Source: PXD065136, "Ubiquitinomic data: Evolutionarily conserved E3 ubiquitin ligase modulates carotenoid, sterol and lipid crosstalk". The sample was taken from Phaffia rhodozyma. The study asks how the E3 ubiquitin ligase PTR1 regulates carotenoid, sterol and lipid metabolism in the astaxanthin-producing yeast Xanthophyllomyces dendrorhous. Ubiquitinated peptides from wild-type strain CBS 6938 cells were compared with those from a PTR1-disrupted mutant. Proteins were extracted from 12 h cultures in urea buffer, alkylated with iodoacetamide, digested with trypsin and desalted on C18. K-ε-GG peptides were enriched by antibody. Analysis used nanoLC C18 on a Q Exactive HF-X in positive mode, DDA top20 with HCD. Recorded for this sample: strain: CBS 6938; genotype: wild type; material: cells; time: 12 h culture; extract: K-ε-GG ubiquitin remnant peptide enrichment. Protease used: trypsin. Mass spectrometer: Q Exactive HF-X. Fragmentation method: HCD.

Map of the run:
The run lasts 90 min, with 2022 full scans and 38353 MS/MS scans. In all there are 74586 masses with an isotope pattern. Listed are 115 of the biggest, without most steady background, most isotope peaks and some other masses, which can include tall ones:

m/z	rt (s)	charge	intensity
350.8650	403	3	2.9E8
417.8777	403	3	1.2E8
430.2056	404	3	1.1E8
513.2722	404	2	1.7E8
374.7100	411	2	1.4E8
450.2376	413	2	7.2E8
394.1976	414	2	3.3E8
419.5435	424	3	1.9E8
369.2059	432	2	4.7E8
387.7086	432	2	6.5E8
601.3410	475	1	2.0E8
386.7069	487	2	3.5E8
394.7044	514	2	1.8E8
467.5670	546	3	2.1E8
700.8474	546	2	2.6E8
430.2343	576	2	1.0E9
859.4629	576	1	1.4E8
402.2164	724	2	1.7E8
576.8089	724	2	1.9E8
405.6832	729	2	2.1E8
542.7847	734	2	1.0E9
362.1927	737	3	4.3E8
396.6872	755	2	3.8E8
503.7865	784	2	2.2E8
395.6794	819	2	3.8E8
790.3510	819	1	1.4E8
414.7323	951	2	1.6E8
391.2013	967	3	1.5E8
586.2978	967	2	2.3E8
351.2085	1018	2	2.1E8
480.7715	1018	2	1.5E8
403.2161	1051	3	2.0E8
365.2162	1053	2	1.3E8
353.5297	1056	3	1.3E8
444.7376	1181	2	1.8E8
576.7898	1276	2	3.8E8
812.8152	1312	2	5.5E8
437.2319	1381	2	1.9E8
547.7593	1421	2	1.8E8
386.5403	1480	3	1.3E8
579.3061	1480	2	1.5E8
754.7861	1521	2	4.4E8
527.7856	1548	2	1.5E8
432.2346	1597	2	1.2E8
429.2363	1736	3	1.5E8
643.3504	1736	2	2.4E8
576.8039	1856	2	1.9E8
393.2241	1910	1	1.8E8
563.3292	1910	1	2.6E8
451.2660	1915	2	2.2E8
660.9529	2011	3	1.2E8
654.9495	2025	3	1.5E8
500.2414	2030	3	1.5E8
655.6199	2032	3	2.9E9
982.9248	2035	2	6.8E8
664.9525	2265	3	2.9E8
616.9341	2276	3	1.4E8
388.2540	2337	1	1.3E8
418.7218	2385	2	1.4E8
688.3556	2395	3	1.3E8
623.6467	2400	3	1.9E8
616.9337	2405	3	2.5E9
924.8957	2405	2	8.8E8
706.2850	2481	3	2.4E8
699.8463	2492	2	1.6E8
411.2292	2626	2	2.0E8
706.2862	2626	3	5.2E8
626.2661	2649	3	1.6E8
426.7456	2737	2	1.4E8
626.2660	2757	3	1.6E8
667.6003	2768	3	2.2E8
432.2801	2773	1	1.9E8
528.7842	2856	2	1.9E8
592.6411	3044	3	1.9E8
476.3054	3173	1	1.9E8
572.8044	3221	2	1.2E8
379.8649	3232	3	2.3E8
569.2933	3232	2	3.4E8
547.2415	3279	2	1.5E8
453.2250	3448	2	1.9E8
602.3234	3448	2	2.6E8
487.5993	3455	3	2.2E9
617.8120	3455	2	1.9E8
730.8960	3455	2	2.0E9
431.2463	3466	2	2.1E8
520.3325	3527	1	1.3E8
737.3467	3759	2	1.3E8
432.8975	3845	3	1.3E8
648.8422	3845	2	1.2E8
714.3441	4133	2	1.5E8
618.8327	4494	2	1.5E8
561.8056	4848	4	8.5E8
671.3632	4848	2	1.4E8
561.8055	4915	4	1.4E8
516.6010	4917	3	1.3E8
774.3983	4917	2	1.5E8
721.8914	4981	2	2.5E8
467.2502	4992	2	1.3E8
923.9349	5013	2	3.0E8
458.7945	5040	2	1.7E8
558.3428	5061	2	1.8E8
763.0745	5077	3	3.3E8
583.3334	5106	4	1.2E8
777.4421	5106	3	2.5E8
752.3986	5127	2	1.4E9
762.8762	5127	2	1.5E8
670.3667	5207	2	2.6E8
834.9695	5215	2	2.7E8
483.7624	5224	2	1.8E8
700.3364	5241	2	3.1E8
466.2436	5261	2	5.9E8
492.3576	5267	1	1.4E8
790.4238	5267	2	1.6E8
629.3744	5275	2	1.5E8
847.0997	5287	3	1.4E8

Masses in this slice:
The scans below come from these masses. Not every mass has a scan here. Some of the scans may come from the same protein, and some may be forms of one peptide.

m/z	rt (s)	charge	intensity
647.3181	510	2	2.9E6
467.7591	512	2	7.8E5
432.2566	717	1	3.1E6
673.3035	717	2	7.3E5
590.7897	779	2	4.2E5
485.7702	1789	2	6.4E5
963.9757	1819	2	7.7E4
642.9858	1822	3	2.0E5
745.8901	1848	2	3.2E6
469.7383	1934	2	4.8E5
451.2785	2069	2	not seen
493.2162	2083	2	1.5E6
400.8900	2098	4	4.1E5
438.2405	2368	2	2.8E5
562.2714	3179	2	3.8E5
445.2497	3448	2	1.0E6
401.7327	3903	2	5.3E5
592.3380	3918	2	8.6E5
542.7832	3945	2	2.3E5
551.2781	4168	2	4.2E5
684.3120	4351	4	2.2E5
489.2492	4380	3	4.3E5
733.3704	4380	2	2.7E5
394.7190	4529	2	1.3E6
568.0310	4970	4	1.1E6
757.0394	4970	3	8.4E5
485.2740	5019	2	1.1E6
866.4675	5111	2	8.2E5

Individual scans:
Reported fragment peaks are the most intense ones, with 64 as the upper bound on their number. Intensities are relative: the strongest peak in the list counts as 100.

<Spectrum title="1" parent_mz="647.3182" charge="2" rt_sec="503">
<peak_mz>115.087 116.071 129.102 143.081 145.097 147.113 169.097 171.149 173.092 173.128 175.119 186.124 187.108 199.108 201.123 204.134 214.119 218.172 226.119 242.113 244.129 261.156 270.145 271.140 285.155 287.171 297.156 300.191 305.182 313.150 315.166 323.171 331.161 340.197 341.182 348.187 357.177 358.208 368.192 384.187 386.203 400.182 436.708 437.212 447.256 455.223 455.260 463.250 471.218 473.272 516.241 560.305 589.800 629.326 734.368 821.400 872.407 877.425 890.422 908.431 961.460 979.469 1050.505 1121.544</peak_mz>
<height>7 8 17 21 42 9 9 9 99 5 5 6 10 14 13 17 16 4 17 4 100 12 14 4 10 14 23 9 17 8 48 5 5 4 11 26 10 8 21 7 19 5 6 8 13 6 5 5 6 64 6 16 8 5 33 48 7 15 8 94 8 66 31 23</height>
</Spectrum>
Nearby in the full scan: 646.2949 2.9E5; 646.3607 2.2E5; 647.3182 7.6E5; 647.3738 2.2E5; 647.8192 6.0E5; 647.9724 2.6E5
Likeliest peptide: TAAAASSSSSPATGK 99%
Protein: Cell cycle-regulated histone H1-binding protein (A0A0F7SRD7, Phaffia rhodozyma)
What each peak is: 244.129: b3, 173.092: b2, 908.431: y10, 979.469: y11, 473.272: y5, 315.166: b4, 821.400: y9, 145.097: a2, 734.368: y8, 1050.505: y12, 297.156: b4-H2O, 1121.544: y13, 143.081: int. AA, 368.192: b5-H2O, 386.203: b5, 129.102: y1-H2O, 204.134: y2, 226.119: b3-H2O, 305.182: y3, 214.119: int. AAA, 560.305: y6, 270.145: int. PAT, 287.171: y3-H2O, 357.177: int. SPAT, 187.108: y2-NH3, 285.155: int. AAAA, 147.113: y1, 169.097: int. PA, 358.208: y4-H2O, 890.422: y10-H2O, 961.460: y11-H2O, 115.087: int. AA-CO, 455.223: b6-H2O, 186.124: y2-H2O, 455.260: y5-H2O, 629.326: y7-H2O

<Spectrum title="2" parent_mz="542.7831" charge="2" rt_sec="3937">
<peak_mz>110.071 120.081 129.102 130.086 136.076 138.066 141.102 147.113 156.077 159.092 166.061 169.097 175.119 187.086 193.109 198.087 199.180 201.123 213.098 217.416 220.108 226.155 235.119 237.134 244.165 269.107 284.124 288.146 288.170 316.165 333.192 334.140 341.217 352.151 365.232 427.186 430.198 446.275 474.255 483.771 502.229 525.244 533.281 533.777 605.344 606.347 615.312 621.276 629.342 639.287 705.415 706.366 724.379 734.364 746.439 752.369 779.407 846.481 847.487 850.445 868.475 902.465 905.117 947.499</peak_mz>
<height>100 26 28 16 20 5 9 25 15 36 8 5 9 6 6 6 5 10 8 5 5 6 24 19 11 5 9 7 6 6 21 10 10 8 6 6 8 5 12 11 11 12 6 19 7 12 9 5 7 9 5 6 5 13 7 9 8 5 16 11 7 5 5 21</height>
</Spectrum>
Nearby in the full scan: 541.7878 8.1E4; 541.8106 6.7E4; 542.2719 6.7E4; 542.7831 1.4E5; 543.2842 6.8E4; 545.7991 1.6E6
Likeliest peptide: HPADFALWK 99%
Protein: cysteine--tRNA ligase (A0A0F7SK23, Phaffia rhodozyma)
What each peak is: 110.071: immonium H, 159.092: immonium W, 129.102: y1-H2O, 120.081: immonium F, 147.113: y1, 235.119: b2, 947.499: y8, 333.192: y2, 533.777: parent-H2O 2+, 130.086: y1-NH3, 734.364: b7-H2O, 474.255: y8 2+, 502.229: int. PADFA, 850.445: y7, 334.140: int. ADF, 615.312: int. PADFAL, 284.124: int. PAD, 752.369: b7, 639.287: b6, 141.102: int. PA-CO, 779.407: y6, 288.146: b3-H2O, 316.165: y2-NH3, 446.275: y3, 724.379: a7, 621.276: b6-H2O, 169.097: int. PA

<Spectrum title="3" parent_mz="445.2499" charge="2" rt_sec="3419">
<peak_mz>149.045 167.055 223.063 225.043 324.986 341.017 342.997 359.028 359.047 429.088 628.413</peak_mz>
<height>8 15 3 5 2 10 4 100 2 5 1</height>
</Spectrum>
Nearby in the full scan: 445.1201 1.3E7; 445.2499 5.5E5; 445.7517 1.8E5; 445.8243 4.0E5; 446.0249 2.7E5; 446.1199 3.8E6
Likeliest peptide: TC[+57.0215]LNLLR 60%; else none of these 40%
Protein: tRNA (uracil-O(2)-)-methyltransferase (A0A0F7SY82, Phaffia rhodozyma), if the peptide is right
What each peak is: 628.413: y5

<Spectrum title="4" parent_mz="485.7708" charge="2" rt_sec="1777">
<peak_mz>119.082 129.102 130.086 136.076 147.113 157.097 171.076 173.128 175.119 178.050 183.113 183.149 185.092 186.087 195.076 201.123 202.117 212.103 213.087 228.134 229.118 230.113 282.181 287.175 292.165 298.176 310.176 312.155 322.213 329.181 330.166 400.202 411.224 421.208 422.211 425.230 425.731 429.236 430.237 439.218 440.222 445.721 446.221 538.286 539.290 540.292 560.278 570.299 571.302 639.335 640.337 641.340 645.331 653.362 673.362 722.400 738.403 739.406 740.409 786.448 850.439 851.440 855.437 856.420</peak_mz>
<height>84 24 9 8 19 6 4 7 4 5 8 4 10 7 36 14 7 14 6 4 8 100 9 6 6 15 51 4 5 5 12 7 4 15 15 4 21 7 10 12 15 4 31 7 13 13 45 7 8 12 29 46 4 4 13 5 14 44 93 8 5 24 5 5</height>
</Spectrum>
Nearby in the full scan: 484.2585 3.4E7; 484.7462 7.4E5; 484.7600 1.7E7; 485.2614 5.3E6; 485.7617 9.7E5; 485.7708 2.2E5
Likeliest peptide: SPILPNSSR 60%; else none of these 40%
Protein: Cell cycle-regulated histone H1-binding protein (A0A0F7SRD7, Phaffia rhodozyma), if the peptide is right
What each peak is: 560.278: y5, 298.176: b3, 673.362: y6, 185.092: b2, 786.448: y7, 157.097: a2, 175.119: y1

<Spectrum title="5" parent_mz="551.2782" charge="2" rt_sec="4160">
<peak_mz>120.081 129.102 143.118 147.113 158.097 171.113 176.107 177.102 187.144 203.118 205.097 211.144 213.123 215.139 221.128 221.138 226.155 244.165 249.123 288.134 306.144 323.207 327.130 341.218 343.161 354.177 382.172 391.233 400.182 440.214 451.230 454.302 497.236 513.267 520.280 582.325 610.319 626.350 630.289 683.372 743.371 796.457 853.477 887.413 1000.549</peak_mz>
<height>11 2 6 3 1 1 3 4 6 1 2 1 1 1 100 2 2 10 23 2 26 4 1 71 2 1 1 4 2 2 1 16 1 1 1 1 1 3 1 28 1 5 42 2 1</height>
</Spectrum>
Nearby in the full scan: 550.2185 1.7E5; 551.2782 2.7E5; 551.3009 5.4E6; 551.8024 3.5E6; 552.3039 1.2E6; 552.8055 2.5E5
Likeliest peptide: TIYDFVSEK 90%
Protein: DNA-directed RNA polymerase subunit (A0A0F7SPB4, Phaffia rhodozyma)
What each peak is: 120.081: immonium F, 187.144: a2, 147.113: y1, 887.413: y7, 129.102: y1-H2O, 215.139: b2
Probably co-isolated: TFGIGGDLPPK [z=2] - 244.165: y2, 249.123: b2, 306.144: b3, 341.218: y3, 454.302: y4, 626.350: y6, 683.372: y7, 796.457: y8, 853.477: y9, 1000.549: y10

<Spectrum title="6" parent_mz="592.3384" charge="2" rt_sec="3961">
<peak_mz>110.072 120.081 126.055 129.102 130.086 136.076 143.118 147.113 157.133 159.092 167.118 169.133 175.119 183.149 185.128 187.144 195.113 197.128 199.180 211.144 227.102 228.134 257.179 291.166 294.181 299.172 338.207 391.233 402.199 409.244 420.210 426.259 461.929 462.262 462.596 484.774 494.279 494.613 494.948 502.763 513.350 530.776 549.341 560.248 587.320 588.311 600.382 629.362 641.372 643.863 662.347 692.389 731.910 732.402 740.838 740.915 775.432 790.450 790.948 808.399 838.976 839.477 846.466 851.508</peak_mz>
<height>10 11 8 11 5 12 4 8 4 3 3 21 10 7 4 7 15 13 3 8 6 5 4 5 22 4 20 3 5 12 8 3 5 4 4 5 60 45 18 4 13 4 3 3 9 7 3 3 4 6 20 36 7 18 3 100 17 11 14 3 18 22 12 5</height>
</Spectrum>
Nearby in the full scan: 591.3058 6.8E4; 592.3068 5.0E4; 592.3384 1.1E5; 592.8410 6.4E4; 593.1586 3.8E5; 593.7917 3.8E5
Likeliest peptide: [-17.0265]-QLLALK[+114.0429]EGSK 99%
Protein: Septin ring protein (A0A0F7SV84, Phaffia rhodozyma)
What each peak is: 338.207: b3, 662.347: y5, 775.432: y6, 197.128: a2, 846.466: y7, 409.244: b4, 129.102: y1-H2O, 420.210: y4, 147.113: y1, 130.086: y1-NH3, 291.166: y3, 402.199: y4-H2O, 391.233: b4-H2O

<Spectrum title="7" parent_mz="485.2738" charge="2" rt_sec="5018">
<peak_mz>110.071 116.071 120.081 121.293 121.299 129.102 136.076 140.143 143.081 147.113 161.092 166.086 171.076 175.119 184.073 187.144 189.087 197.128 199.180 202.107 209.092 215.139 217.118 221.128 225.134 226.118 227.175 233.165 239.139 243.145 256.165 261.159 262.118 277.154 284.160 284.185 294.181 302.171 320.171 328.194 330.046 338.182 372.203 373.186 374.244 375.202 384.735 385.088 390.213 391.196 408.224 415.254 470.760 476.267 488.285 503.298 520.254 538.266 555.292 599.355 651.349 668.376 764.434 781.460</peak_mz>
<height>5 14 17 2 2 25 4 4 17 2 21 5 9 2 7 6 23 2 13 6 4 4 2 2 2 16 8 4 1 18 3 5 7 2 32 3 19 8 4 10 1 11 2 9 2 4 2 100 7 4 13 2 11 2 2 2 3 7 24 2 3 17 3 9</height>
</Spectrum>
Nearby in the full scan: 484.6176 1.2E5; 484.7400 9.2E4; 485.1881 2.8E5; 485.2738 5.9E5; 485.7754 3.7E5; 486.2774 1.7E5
Likeliest peptide: none found

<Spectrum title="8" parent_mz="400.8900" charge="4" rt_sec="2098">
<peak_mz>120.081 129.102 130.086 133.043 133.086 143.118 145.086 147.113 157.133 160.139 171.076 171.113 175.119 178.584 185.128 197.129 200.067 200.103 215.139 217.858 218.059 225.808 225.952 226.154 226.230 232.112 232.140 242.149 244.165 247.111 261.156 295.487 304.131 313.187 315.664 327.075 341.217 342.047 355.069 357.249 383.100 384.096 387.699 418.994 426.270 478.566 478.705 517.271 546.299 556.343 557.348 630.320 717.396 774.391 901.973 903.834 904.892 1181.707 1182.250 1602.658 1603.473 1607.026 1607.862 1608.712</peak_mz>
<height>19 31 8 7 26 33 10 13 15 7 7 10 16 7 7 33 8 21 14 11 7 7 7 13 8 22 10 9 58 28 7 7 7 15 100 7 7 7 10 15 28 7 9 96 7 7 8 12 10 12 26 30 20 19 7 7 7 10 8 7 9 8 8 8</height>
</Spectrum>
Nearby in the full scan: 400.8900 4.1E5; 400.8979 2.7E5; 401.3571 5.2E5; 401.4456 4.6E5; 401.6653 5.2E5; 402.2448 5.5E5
Likeliest peptide: none found

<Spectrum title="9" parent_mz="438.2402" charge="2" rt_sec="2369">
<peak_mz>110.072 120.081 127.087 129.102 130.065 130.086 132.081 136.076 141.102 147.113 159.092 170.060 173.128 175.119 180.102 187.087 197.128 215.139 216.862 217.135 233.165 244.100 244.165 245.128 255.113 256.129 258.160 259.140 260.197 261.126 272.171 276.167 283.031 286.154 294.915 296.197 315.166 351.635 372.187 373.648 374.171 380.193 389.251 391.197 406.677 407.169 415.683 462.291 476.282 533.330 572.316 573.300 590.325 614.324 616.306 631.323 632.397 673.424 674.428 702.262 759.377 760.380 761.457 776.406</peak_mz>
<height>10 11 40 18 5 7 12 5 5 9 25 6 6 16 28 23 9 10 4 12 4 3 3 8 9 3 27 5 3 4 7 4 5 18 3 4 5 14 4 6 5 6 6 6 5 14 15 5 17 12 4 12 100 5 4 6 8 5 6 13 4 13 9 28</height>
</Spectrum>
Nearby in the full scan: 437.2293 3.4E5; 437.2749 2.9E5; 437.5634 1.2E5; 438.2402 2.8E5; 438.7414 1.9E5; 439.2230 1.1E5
Likeliest peptide: VWNSLTR 99%
Protein: cysteine--tRNA ligase (A0A0F7SK23, Phaffia rhodozyma)
What each peak is: 590.325: y5, 776.406: y6, 258.160: a2, 159.092: immonium W, 286.154: b2, 476.282: y4, 175.119: y1, 573.300: y5-NH3, 380.193: y6-NH3 2+, 389.251: y3, 315.166: int. NSL, 259.140: y2-NH3, 276.167: y2, 572.316: y5-H2O, 759.377: y6-NH3

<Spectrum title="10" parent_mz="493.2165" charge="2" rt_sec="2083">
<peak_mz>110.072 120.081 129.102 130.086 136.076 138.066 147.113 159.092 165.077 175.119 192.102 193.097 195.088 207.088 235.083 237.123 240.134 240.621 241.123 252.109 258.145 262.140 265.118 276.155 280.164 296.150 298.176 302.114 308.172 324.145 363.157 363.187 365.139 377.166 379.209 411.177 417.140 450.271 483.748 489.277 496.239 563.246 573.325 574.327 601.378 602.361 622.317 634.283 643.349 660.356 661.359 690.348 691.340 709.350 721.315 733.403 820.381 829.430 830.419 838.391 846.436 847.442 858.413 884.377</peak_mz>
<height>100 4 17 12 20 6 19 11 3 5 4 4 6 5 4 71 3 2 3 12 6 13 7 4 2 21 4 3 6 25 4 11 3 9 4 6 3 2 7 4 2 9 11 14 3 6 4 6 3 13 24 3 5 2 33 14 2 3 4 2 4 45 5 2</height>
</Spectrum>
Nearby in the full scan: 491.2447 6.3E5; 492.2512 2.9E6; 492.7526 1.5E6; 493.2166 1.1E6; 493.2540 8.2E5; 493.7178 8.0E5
Likeliest peptide: TYSAWDDK 99%
Protein: cysteine--tRNA ligase (A0A0F7SK23, Phaffia rhodozyma)
What each peak is: 237.123: a2, 721.315: y6, 136.076: immonium Y, 147.113: y1, 129.102: y1-H2O, 262.140: y2, 130.086: y1-NH3, 159.092: immonium W, 563.246: y4, 377.166: y3, 265.118: b2, 634.283: y5, 417.140: int. WDD, 884.377: y7
Probably co-isolated: HWSPLSEK [z=2] - 276.155: y2, 324.145: b2, 363.187: y3, 411.177: b3, 573.325: y5, 660.356: y6, 846.436: y7

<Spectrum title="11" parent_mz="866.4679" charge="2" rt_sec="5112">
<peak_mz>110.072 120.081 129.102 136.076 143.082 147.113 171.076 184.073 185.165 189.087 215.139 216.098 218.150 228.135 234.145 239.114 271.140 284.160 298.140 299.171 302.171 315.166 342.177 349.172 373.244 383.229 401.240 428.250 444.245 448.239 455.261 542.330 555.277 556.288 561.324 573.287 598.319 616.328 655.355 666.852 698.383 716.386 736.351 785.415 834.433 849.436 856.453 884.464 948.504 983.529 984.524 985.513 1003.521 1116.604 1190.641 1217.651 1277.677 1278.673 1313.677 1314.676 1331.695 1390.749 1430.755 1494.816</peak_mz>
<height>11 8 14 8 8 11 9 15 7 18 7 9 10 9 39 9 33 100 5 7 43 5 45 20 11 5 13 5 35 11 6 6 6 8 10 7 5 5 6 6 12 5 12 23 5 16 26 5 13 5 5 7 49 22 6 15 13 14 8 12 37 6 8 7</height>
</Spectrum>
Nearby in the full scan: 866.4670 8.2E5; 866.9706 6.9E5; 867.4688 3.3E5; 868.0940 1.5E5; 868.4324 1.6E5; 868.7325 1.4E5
Likeliest peptide: STLVNTLFASHLVDSK 99%
Protein: Septin ring protein (A0A0F7SV84, Phaffia rhodozyma)
What each peak is: 284.160: b3-H2O, 1003.521: y9, 302.171: b3, 234.145: y2, 1331.695: y12, 856.453: y8, 785.415: y7, 1116.604: y10, 349.172: y3, 189.087: b2, 1217.651: y11, 129.102: y1-H2O, 401.240: b4, 698.383: y6, 1314.676: y12-NH3, 110.072: immonium H, 147.113: y1, 373.244: a4, 448.239: y4, 561.324: y5, 171.076: b2-H2O, 216.098: int. NT, 1430.755: y13, 120.081: immonium F, 1313.677: y12-H2O, 985.513: y9-H2O, 215.139: int. TL, 616.328: b6, 428.250: int. TLVN, 315.166: int. VNT, 598.319: b6-H2O, 383.229: b4-H2O

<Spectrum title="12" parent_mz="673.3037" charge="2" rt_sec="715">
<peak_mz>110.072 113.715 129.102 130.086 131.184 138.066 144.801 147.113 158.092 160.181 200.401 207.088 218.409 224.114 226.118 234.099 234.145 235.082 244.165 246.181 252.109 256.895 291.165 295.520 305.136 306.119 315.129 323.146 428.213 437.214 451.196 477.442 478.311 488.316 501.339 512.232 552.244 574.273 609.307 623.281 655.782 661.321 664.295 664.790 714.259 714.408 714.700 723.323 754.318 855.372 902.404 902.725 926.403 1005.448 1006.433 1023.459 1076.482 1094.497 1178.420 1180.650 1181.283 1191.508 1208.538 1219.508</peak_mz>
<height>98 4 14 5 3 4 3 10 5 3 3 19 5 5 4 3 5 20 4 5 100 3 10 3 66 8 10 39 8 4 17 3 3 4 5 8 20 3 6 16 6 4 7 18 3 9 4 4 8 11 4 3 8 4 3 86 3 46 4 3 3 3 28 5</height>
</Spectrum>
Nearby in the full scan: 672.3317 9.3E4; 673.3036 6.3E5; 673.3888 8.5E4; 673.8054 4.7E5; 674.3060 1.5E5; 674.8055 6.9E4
Likeliest peptide: HNAPATMATC[+57.0215]GSK 99%
Protein: DNA-directed RNA polymerase subunit (A0A0F7SPB4, Phaffia rhodozyma)
What each peak is: 252.109: b2, 110.072: immonium H, 1023.459: y10, 305.136: b3-H2O, 1094.497: y11, 323.146: b3, 1208.538: y12, 552.244: y5, 235.082: b2-NH3, 664.790: parent-NH3 2+, 451.196: y4, 623.281: y6, 129.102: y1-H2O, 855.372: y8, 291.165: y3, 147.113: y1, 306.119: b3-NH3, 512.232: y10 2+, 754.318: y7, 926.403: y9, 664.295: parent-H2O 2+, 130.086: y1-NH3, 234.145: y2, 224.114: a2, 723.323: b7, 1005.448: y10-H2O, 1076.482: y11-H2O, 234.099: b2-H2O, 1191.508: y12-NH3, 1006.433: y10-NH3, 574.273: b6-H2O

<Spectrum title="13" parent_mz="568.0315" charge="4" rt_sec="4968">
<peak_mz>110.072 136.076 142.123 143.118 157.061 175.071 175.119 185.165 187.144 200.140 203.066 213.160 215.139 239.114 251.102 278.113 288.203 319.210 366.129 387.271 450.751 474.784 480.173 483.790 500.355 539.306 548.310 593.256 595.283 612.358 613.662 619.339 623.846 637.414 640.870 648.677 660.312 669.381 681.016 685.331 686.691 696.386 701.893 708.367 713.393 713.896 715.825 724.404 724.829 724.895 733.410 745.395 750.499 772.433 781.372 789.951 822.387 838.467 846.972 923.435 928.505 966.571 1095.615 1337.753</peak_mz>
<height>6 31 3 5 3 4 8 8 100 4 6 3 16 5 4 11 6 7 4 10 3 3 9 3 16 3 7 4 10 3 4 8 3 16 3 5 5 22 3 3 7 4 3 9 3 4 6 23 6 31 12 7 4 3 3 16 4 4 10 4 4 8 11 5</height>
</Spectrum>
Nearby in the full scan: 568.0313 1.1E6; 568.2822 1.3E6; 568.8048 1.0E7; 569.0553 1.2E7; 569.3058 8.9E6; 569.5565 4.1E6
Likeliest peptide: THLQDLIESTAHTHYEAFR 99%
Protein: Septin ring protein (A0A0F7SV84, Phaffia rhodozyma)
What each peak is: 136.076: immonium Y, 595.283: b5, 708.367: b6, 175.119: y1, 724.829: y12 2+, 715.825: y12-H2O 2+, 110.072: immonium H, 660.312: y11 2+, 239.114: b2, 923.435: y7, 822.387: y6, 685.331: y5, 781.372: y13 2+

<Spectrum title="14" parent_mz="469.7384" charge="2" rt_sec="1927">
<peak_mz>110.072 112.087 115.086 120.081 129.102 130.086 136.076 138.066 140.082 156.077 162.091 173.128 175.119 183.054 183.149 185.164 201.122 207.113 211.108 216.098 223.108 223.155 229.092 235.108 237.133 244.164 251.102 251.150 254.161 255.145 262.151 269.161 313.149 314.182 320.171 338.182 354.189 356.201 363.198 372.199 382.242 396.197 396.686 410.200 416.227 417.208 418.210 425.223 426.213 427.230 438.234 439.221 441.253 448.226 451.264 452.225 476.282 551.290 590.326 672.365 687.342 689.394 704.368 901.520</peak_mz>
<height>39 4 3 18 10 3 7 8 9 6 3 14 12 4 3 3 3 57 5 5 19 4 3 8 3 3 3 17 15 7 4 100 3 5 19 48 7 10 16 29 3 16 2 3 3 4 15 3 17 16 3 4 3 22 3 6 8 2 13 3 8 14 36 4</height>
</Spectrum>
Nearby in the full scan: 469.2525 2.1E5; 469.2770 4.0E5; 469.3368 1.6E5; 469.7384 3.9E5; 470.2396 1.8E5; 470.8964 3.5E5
Likeliest peptide: SFNNLTSR 99%
Protein: Guanine nucleotide binding protein MIP1 (A0A0F7SMS4, Phaffia rhodozyma)
What each peak is: 207.113: a2, 704.368: y6, 120.081: immonium F, 363.198: y3, 590.326: y5, 175.119: y1, 476.282: y4, 235.108: b2, 687.342: y6-NH3, 262.151: y2, 112.087: immonium R-NH3

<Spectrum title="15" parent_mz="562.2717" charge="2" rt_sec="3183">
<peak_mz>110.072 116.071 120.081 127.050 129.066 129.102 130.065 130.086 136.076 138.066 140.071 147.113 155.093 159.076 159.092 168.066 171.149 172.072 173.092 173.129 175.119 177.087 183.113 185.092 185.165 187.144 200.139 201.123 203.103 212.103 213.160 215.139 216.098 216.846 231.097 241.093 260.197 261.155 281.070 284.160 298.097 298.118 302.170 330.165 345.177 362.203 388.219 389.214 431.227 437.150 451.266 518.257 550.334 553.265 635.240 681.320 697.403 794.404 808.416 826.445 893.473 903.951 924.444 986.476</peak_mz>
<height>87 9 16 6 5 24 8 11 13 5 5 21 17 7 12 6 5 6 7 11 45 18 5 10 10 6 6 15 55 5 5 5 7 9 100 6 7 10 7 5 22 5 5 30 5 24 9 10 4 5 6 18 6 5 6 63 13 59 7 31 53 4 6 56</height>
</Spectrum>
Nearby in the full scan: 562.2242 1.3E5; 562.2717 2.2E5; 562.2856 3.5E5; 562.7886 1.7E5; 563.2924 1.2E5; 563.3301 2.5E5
Likeliest peptide: HC[+57.0215]EFVYLR 99%
Protein: Septin ring protein (A0A0F7SV84, Phaffia rhodozyma)
What each peak is: 110.072: immonium H, 986.476: y7, 175.119: y1, 826.445: y6, 298.097: b2, 120.081: immonium F, 697.403: y5, 136.076: immonium Y, 550.334: y4, 451.266: y3, 553.265: parent-H2O 2+, 437.150: int. C[+57.0215]EF
Probably co-isolated: TEVLYEVDR [z=2] - 231.097: b2, 330.165: b3, 389.214: y3, 518.257: y4, 681.320: y5, 794.404: y6, 893.473: y7

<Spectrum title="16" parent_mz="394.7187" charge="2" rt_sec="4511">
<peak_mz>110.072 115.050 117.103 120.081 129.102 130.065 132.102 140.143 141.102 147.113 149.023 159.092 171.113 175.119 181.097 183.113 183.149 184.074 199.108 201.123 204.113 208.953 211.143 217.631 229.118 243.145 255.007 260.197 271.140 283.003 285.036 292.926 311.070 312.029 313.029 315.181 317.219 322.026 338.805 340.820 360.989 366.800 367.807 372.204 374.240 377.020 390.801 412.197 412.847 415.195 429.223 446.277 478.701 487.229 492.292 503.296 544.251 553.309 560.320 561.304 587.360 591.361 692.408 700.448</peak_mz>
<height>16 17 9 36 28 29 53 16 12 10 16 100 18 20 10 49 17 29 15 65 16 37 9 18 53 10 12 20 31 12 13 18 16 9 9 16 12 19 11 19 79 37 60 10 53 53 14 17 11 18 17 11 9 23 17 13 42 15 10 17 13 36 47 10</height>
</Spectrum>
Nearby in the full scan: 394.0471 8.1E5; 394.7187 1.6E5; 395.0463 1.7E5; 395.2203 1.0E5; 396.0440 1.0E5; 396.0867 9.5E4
Likeliest peptide: DIGWGLK 75%; else none of these 25%
Protein: cysteine--tRNA ligase (A0A0F7SK23, Phaffia rhodozyma), if the peptide is right
What each peak is: 159.092: immonium W, 201.123: a2, 229.118: b2, 129.102: y1-H2O, 260.197: y2, 503.296: y4, 317.219: y3, 560.320: y5, 147.113: y1

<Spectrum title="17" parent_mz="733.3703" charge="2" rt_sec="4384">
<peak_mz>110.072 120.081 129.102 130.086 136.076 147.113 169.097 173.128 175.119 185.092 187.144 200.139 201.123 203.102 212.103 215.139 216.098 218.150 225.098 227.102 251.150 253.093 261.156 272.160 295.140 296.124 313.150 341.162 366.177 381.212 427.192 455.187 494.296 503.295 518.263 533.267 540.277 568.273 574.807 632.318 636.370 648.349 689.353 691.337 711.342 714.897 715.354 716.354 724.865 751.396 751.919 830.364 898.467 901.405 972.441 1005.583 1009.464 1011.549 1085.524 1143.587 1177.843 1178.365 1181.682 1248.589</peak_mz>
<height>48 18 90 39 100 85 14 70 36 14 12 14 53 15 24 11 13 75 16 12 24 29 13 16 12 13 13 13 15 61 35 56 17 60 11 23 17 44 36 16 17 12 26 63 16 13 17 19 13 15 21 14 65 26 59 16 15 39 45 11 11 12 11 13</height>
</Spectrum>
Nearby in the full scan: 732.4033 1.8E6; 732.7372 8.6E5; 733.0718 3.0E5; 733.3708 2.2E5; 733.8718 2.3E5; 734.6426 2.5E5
Likeliest peptide: TTDHLFDAALYAK 99%
Protein: DNA-directed RNA polymerase subunit (A0A0F7SPB4, Phaffia rhodozyma)
What each peak is: 136.076: immonium Y, 129.102: y1-H2O, 147.113: y1, 218.150: y2, 898.467: y8, 381.212: y3, 972.441: b9, 455.187: b4, 201.123: y2-NH3, 110.072: immonium H, 1085.524: b10, 568.273: b5, 130.086: y1-NH3, 1011.549: y9, 574.807: y10 2+, 427.192: a4, 253.093: int. DH, 901.405: b8, 251.150: int. HL, 120.081: immonium F, 540.277: a5, 494.296: y4, 636.370: y6, 632.318: y11 2+, 225.098: int. DH-CO, 203.102: b2, 751.396: y7, 366.177: int. DHL, 185.092: b2-H2O, 200.139: y2-H2O, 830.364: b7, 1248.589: b11

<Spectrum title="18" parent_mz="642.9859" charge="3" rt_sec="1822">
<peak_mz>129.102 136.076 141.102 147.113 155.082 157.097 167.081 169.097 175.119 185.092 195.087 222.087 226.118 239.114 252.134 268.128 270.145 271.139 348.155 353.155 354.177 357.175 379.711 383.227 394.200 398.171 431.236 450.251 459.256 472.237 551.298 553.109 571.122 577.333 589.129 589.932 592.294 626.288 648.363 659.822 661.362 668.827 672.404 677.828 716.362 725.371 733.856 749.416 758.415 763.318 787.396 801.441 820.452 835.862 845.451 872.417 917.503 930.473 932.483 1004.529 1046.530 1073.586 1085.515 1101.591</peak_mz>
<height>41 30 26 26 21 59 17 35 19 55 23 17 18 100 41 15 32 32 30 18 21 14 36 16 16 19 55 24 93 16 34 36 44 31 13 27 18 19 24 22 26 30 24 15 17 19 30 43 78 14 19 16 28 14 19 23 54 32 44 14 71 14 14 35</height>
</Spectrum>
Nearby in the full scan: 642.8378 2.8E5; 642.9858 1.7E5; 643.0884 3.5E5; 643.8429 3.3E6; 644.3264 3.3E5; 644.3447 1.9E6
Likeliest peptide: SPYLTASTSSSSPSSSRPK 90%
Protein: Guanine nucleotide binding protein MIP1 (A0A0F7SMS4, Phaffia rhodozyma)
What each peak is: 758.415: y7, 157.097: a2, 185.092: b2, 932.483: y9, 129.102: y1-H2O, 379.711: y7 2+, 348.155: b3, 733.856: y15 2+, 136.076: immonium Y, 147.113: y1, 661.362: y6, 845.451: y8, 167.081: b2-H2O

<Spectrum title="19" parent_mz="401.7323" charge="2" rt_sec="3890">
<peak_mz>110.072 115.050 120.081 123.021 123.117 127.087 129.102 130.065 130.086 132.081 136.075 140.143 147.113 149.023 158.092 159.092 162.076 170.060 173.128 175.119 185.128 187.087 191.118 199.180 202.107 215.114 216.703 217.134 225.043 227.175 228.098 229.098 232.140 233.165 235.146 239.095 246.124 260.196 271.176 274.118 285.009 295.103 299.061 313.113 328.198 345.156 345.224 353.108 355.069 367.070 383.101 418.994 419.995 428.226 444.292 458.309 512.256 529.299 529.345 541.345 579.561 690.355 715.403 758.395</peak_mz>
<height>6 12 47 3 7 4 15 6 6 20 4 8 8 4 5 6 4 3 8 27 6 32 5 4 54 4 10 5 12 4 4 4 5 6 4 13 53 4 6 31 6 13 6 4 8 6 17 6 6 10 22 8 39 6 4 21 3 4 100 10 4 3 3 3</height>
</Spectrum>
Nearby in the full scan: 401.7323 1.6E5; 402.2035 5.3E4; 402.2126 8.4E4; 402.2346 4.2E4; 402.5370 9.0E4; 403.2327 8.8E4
Likeliest peptide: SWAIIGR 99%
Protein: tRNA (uracil-O(2)-)-methyltransferase (A0A0F7SY82, Phaffia rhodozyma)
What each peak is: 529.345: y5, 246.124: a2, 274.118: b2, 175.119: y1, 458.309: y4, 345.224: y3, 328.198: y3-NH3, 159.092: immonium W, 345.156: b3, 232.140: y2, 158.092: y1-NH3, 215.114: y2-NH3

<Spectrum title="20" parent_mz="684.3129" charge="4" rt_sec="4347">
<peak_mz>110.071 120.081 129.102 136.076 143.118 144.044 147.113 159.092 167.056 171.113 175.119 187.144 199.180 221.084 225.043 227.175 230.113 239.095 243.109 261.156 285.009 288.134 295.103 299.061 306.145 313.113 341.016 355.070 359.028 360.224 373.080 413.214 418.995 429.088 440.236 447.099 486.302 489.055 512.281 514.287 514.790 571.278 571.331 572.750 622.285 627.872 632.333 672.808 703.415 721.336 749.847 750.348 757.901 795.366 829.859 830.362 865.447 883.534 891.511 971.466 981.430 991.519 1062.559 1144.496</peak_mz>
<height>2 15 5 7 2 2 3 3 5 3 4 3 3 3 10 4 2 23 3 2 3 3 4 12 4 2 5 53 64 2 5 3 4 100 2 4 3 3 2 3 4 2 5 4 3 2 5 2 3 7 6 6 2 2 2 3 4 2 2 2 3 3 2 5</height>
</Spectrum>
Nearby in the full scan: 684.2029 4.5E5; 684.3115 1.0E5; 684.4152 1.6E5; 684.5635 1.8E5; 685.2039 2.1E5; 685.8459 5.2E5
Likeliest peptide: VANQVTWYNC[+57.0215]GPTVYDASHMGHAR 90%
Protein: cysteine--tRNA ligase (A0A0F7SK23, Phaffia rhodozyma)
What each peak is: 136.076: immonium Y, 721.336: y13 2+, 750.348: y14 2+ iso1, 749.847: y14 2+, 1144.496: y10, 572.750: y10 2+, 175.119: y1, 159.092: immonium W, 622.285: y11 2+, 413.214: b4, 830.362: b22 3+, 981.430: y9, 171.113: b2, 110.071: immonium H, 571.278: y5, 672.808: y12 2+, 795.366: y7, 829.859: y15 2+, 143.118: a2, 512.281: b5, 440.236: y4

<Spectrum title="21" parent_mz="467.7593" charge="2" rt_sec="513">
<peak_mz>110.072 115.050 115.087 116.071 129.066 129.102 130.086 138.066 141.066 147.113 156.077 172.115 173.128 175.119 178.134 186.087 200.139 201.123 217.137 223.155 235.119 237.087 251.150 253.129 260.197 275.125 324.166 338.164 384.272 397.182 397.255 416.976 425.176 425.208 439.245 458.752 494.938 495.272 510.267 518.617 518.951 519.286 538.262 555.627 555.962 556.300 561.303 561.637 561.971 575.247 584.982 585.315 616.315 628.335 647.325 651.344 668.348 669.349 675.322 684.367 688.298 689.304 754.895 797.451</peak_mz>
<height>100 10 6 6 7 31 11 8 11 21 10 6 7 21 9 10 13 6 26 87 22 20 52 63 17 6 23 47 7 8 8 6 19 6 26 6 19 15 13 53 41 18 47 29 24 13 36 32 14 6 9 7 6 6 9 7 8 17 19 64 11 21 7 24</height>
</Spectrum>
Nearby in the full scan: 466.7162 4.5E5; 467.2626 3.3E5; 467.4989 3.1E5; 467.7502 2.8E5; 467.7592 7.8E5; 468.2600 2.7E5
Likeliest peptide: HISEAHLK 99%
Protein: Cell cycle-regulated histone H1-binding protein (A0A0F7SRD7, Phaffia rhodozyma)
What each peak is: 110.072: immonium H, 223.155: a2, 684.367: y6, 251.150: b2, 338.164: b6 2+, 538.262: b5, 129.102: y1-H2O, 797.451: y7, 147.113: y1, 425.176: int. SEAH, 675.322: b6, 260.197: y2, 510.267: a5, 130.086: y1-NH3, 647.325: a6, 397.255: y3, 458.752: parent-H2O 2+

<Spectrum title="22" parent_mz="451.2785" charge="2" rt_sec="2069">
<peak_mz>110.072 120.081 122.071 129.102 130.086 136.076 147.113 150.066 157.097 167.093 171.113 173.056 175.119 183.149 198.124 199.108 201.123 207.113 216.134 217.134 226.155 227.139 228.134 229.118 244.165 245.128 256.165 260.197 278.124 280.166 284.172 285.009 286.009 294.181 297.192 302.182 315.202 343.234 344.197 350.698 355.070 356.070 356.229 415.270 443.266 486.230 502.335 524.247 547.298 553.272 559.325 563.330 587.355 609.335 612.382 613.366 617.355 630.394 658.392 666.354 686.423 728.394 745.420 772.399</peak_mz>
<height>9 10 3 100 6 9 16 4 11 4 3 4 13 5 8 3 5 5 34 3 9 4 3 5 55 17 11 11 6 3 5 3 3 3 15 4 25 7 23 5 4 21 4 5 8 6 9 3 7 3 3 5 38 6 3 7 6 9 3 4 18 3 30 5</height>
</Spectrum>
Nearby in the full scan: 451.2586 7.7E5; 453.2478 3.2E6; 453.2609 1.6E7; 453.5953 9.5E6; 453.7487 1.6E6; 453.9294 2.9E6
Likeliest peptide: SKVPFVPK 99%
Protein: cysteine--tRNA ligase (A0A0F7SK23, Phaffia rhodozyma)
What each peak is: 129.102: y1-H2O, 244.165: y2, 587.355: y5, 216.134: b2, 315.202: b3, 344.197: int. VPF, 686.423: y6, 147.113: y1, 297.192: b3-H2O, 120.081: immonium F, 630.394: a6, 226.155: y2-H2O, 443.266: int. VPFV, 198.124: b2-H2O, 343.234: y3, 130.086: y1-NH3, 227.139: y2-NH3, 280.166: b5 2+, 199.108: b2-NH3, 658.392: b6, 559.325: b5, 294.181: y5 2+

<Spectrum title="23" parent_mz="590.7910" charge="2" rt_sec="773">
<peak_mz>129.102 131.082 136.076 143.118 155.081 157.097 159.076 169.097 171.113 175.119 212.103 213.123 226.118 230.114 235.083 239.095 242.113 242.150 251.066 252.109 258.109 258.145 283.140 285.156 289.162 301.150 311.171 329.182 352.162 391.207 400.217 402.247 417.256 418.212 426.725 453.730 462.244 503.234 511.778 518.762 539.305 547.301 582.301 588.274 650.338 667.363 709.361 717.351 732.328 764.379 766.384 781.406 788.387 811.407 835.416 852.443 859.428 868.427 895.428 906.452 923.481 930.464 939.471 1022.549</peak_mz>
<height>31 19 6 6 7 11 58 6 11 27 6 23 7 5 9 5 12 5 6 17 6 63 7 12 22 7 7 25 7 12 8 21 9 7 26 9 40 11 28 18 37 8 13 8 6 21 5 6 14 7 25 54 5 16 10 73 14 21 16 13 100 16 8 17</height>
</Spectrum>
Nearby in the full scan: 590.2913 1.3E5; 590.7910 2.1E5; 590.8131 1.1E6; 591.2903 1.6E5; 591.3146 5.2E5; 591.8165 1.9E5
Likeliest peptide: GVQEGYEK[+114.0429]R selected as M+1 70%; else none of these 30%
Protein: tRNA (uracil-O(2)-)-methyltransferase (A0A0F7SY82, Phaffia rhodozyma), if the peptide is right
What each peak is: 129.102: a2, 175.119: y1, 766.384: y5, 895.428: y6, 285.156: b3, 503.234: b8 2+, 157.097: b2, 417.256: y2, 136.076: immonium Y, 709.361: y4

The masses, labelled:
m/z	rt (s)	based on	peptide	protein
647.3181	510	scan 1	TAAAASSSSSPATGK	Cell cycle-regulated histone H1-binding protein (A0A0F7SRD7)
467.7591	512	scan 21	HISEAHLK	Cell cycle-regulated histone H1-binding protein (A0A0F7SRD7)
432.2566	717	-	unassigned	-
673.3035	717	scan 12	HNAPATMATC[+57.0215]GSK	DNA-directed RNA polymerase subunit (A0A0F7SPB4)
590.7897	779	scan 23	GVQEGYEK[+114.0429]R selected as M+1 (uncertain)	tRNA (uracil-O(2)-)-methyltransferase (A0A0F7SY82), if the peptide is right
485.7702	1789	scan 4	SPILPNSSR (uncertain)	Cell cycle-regulated histone H1-binding protein (A0A0F7SRD7), if the peptide is right
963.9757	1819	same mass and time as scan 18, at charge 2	SPYLTASTSSSSPSSSRPK	Guanine nucleotide binding protein MIP1 (A0A0F7SMS4)
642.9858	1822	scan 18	SPYLTASTSSSSPSSSRPK	Guanine nucleotide binding protein MIP1 (A0A0F7SMS4)
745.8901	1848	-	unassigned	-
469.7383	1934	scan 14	SFNNLTSR	Guanine nucleotide binding protein MIP1 (A0A0F7SMS4)
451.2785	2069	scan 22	SKVPFVPK	cysteine--tRNA ligase (A0A0F7SK23)
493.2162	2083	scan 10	TYSAWDDK	cysteine--tRNA ligase (A0A0F7SK23)
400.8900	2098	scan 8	unassigned	-
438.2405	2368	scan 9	VWNSLTR	cysteine--tRNA ligase (A0A0F7SK23)
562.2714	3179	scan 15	HC[+57.0215]EFVYLR	Septin ring protein (A0A0F7SV84)
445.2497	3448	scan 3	TC[+57.0215]LNLLR (uncertain)	tRNA (uracil-O(2)-)-methyltransferase (A0A0F7SY82), if the peptide is right
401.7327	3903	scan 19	SWAIIGR	tRNA (uracil-O(2)-)-methyltransferase (A0A0F7SY82)
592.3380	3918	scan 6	[-17.0265]-QLLALK[+114.0429]EGSK	Septin ring protein (A0A0F7SV84)
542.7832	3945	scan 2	HPADFALWK	cysteine--tRNA ligase (A0A0F7SK23)
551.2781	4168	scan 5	TIYDFVSEK	DNA-directed RNA polymerase subunit (A0A0F7SPB4)
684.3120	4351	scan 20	VANQVTWYNC[+57.0215]GPTVYDASHMGHAR	cysteine--tRNA ligase (A0A0F7SK23)
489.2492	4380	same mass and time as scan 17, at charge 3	TTDHLFDAALYAK	DNA-directed RNA polymerase subunit (A0A0F7SPB4)
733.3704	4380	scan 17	TTDHLFDAALYAK	DNA-directed RNA polymerase subunit (A0A0F7SPB4)
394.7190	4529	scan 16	DIGWGLK (uncertain)	cysteine--tRNA ligase (A0A0F7SK23), if the peptide is right
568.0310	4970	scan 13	THLQDLIESTAHTHYEAFR	Septin ring protein (A0A0F7SV84)
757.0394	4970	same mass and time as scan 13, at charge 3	THLQDLIESTAHTHYEAFR	Septin ring protein (A0A0F7SV84)
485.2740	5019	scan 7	unassigned	-
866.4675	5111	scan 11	STLVNTLFASHLVDSK	Septin ring protein (A0A0F7SV84)

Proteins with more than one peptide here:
- Scans 1 and 21: 2 peptides of Cell cycle-regulated histone H1-binding protein (A0A0F7SRD7, Phaffia rhodozyma). These scans cover residues 242-249 and 407-421 of its 437 residues. Scan 4 may belong here too.
- Scans 2, 9, 10, 20 and 22: 5 peptides of cysteine--tRNA ligase (A0A0F7SK23, Phaffia rhodozyma). These scans cover residues 56-94, 380-388 and 765-772 of its 816 residues. Scan 16 may belong here too.
- Scans 5, 12 and 17: 3 peptides of DNA-directed RNA polymerase subunit (A0A0F7SPB4, Phaffia rhodozyma). These scans cover residues 776-788, 970-978 and 1342-1354 of its 1413 residues.
- Scans 6, 11, 13 and 15: 4 peptides of Septin ring protein (A0A0F7SV84, Phaffia rhodozyma). These scans cover residues 48-63, 266-273, 279-297 and 300-309 of its 316 residues.
- Scans 14 and 18: 2 peptides of Guanine nucleotide binding protein MIP1 (A0A0F7SMS4, Phaffia rhodozyma). These scans cover residues 1009-1027 and 1438-1445 of its 1593 residues.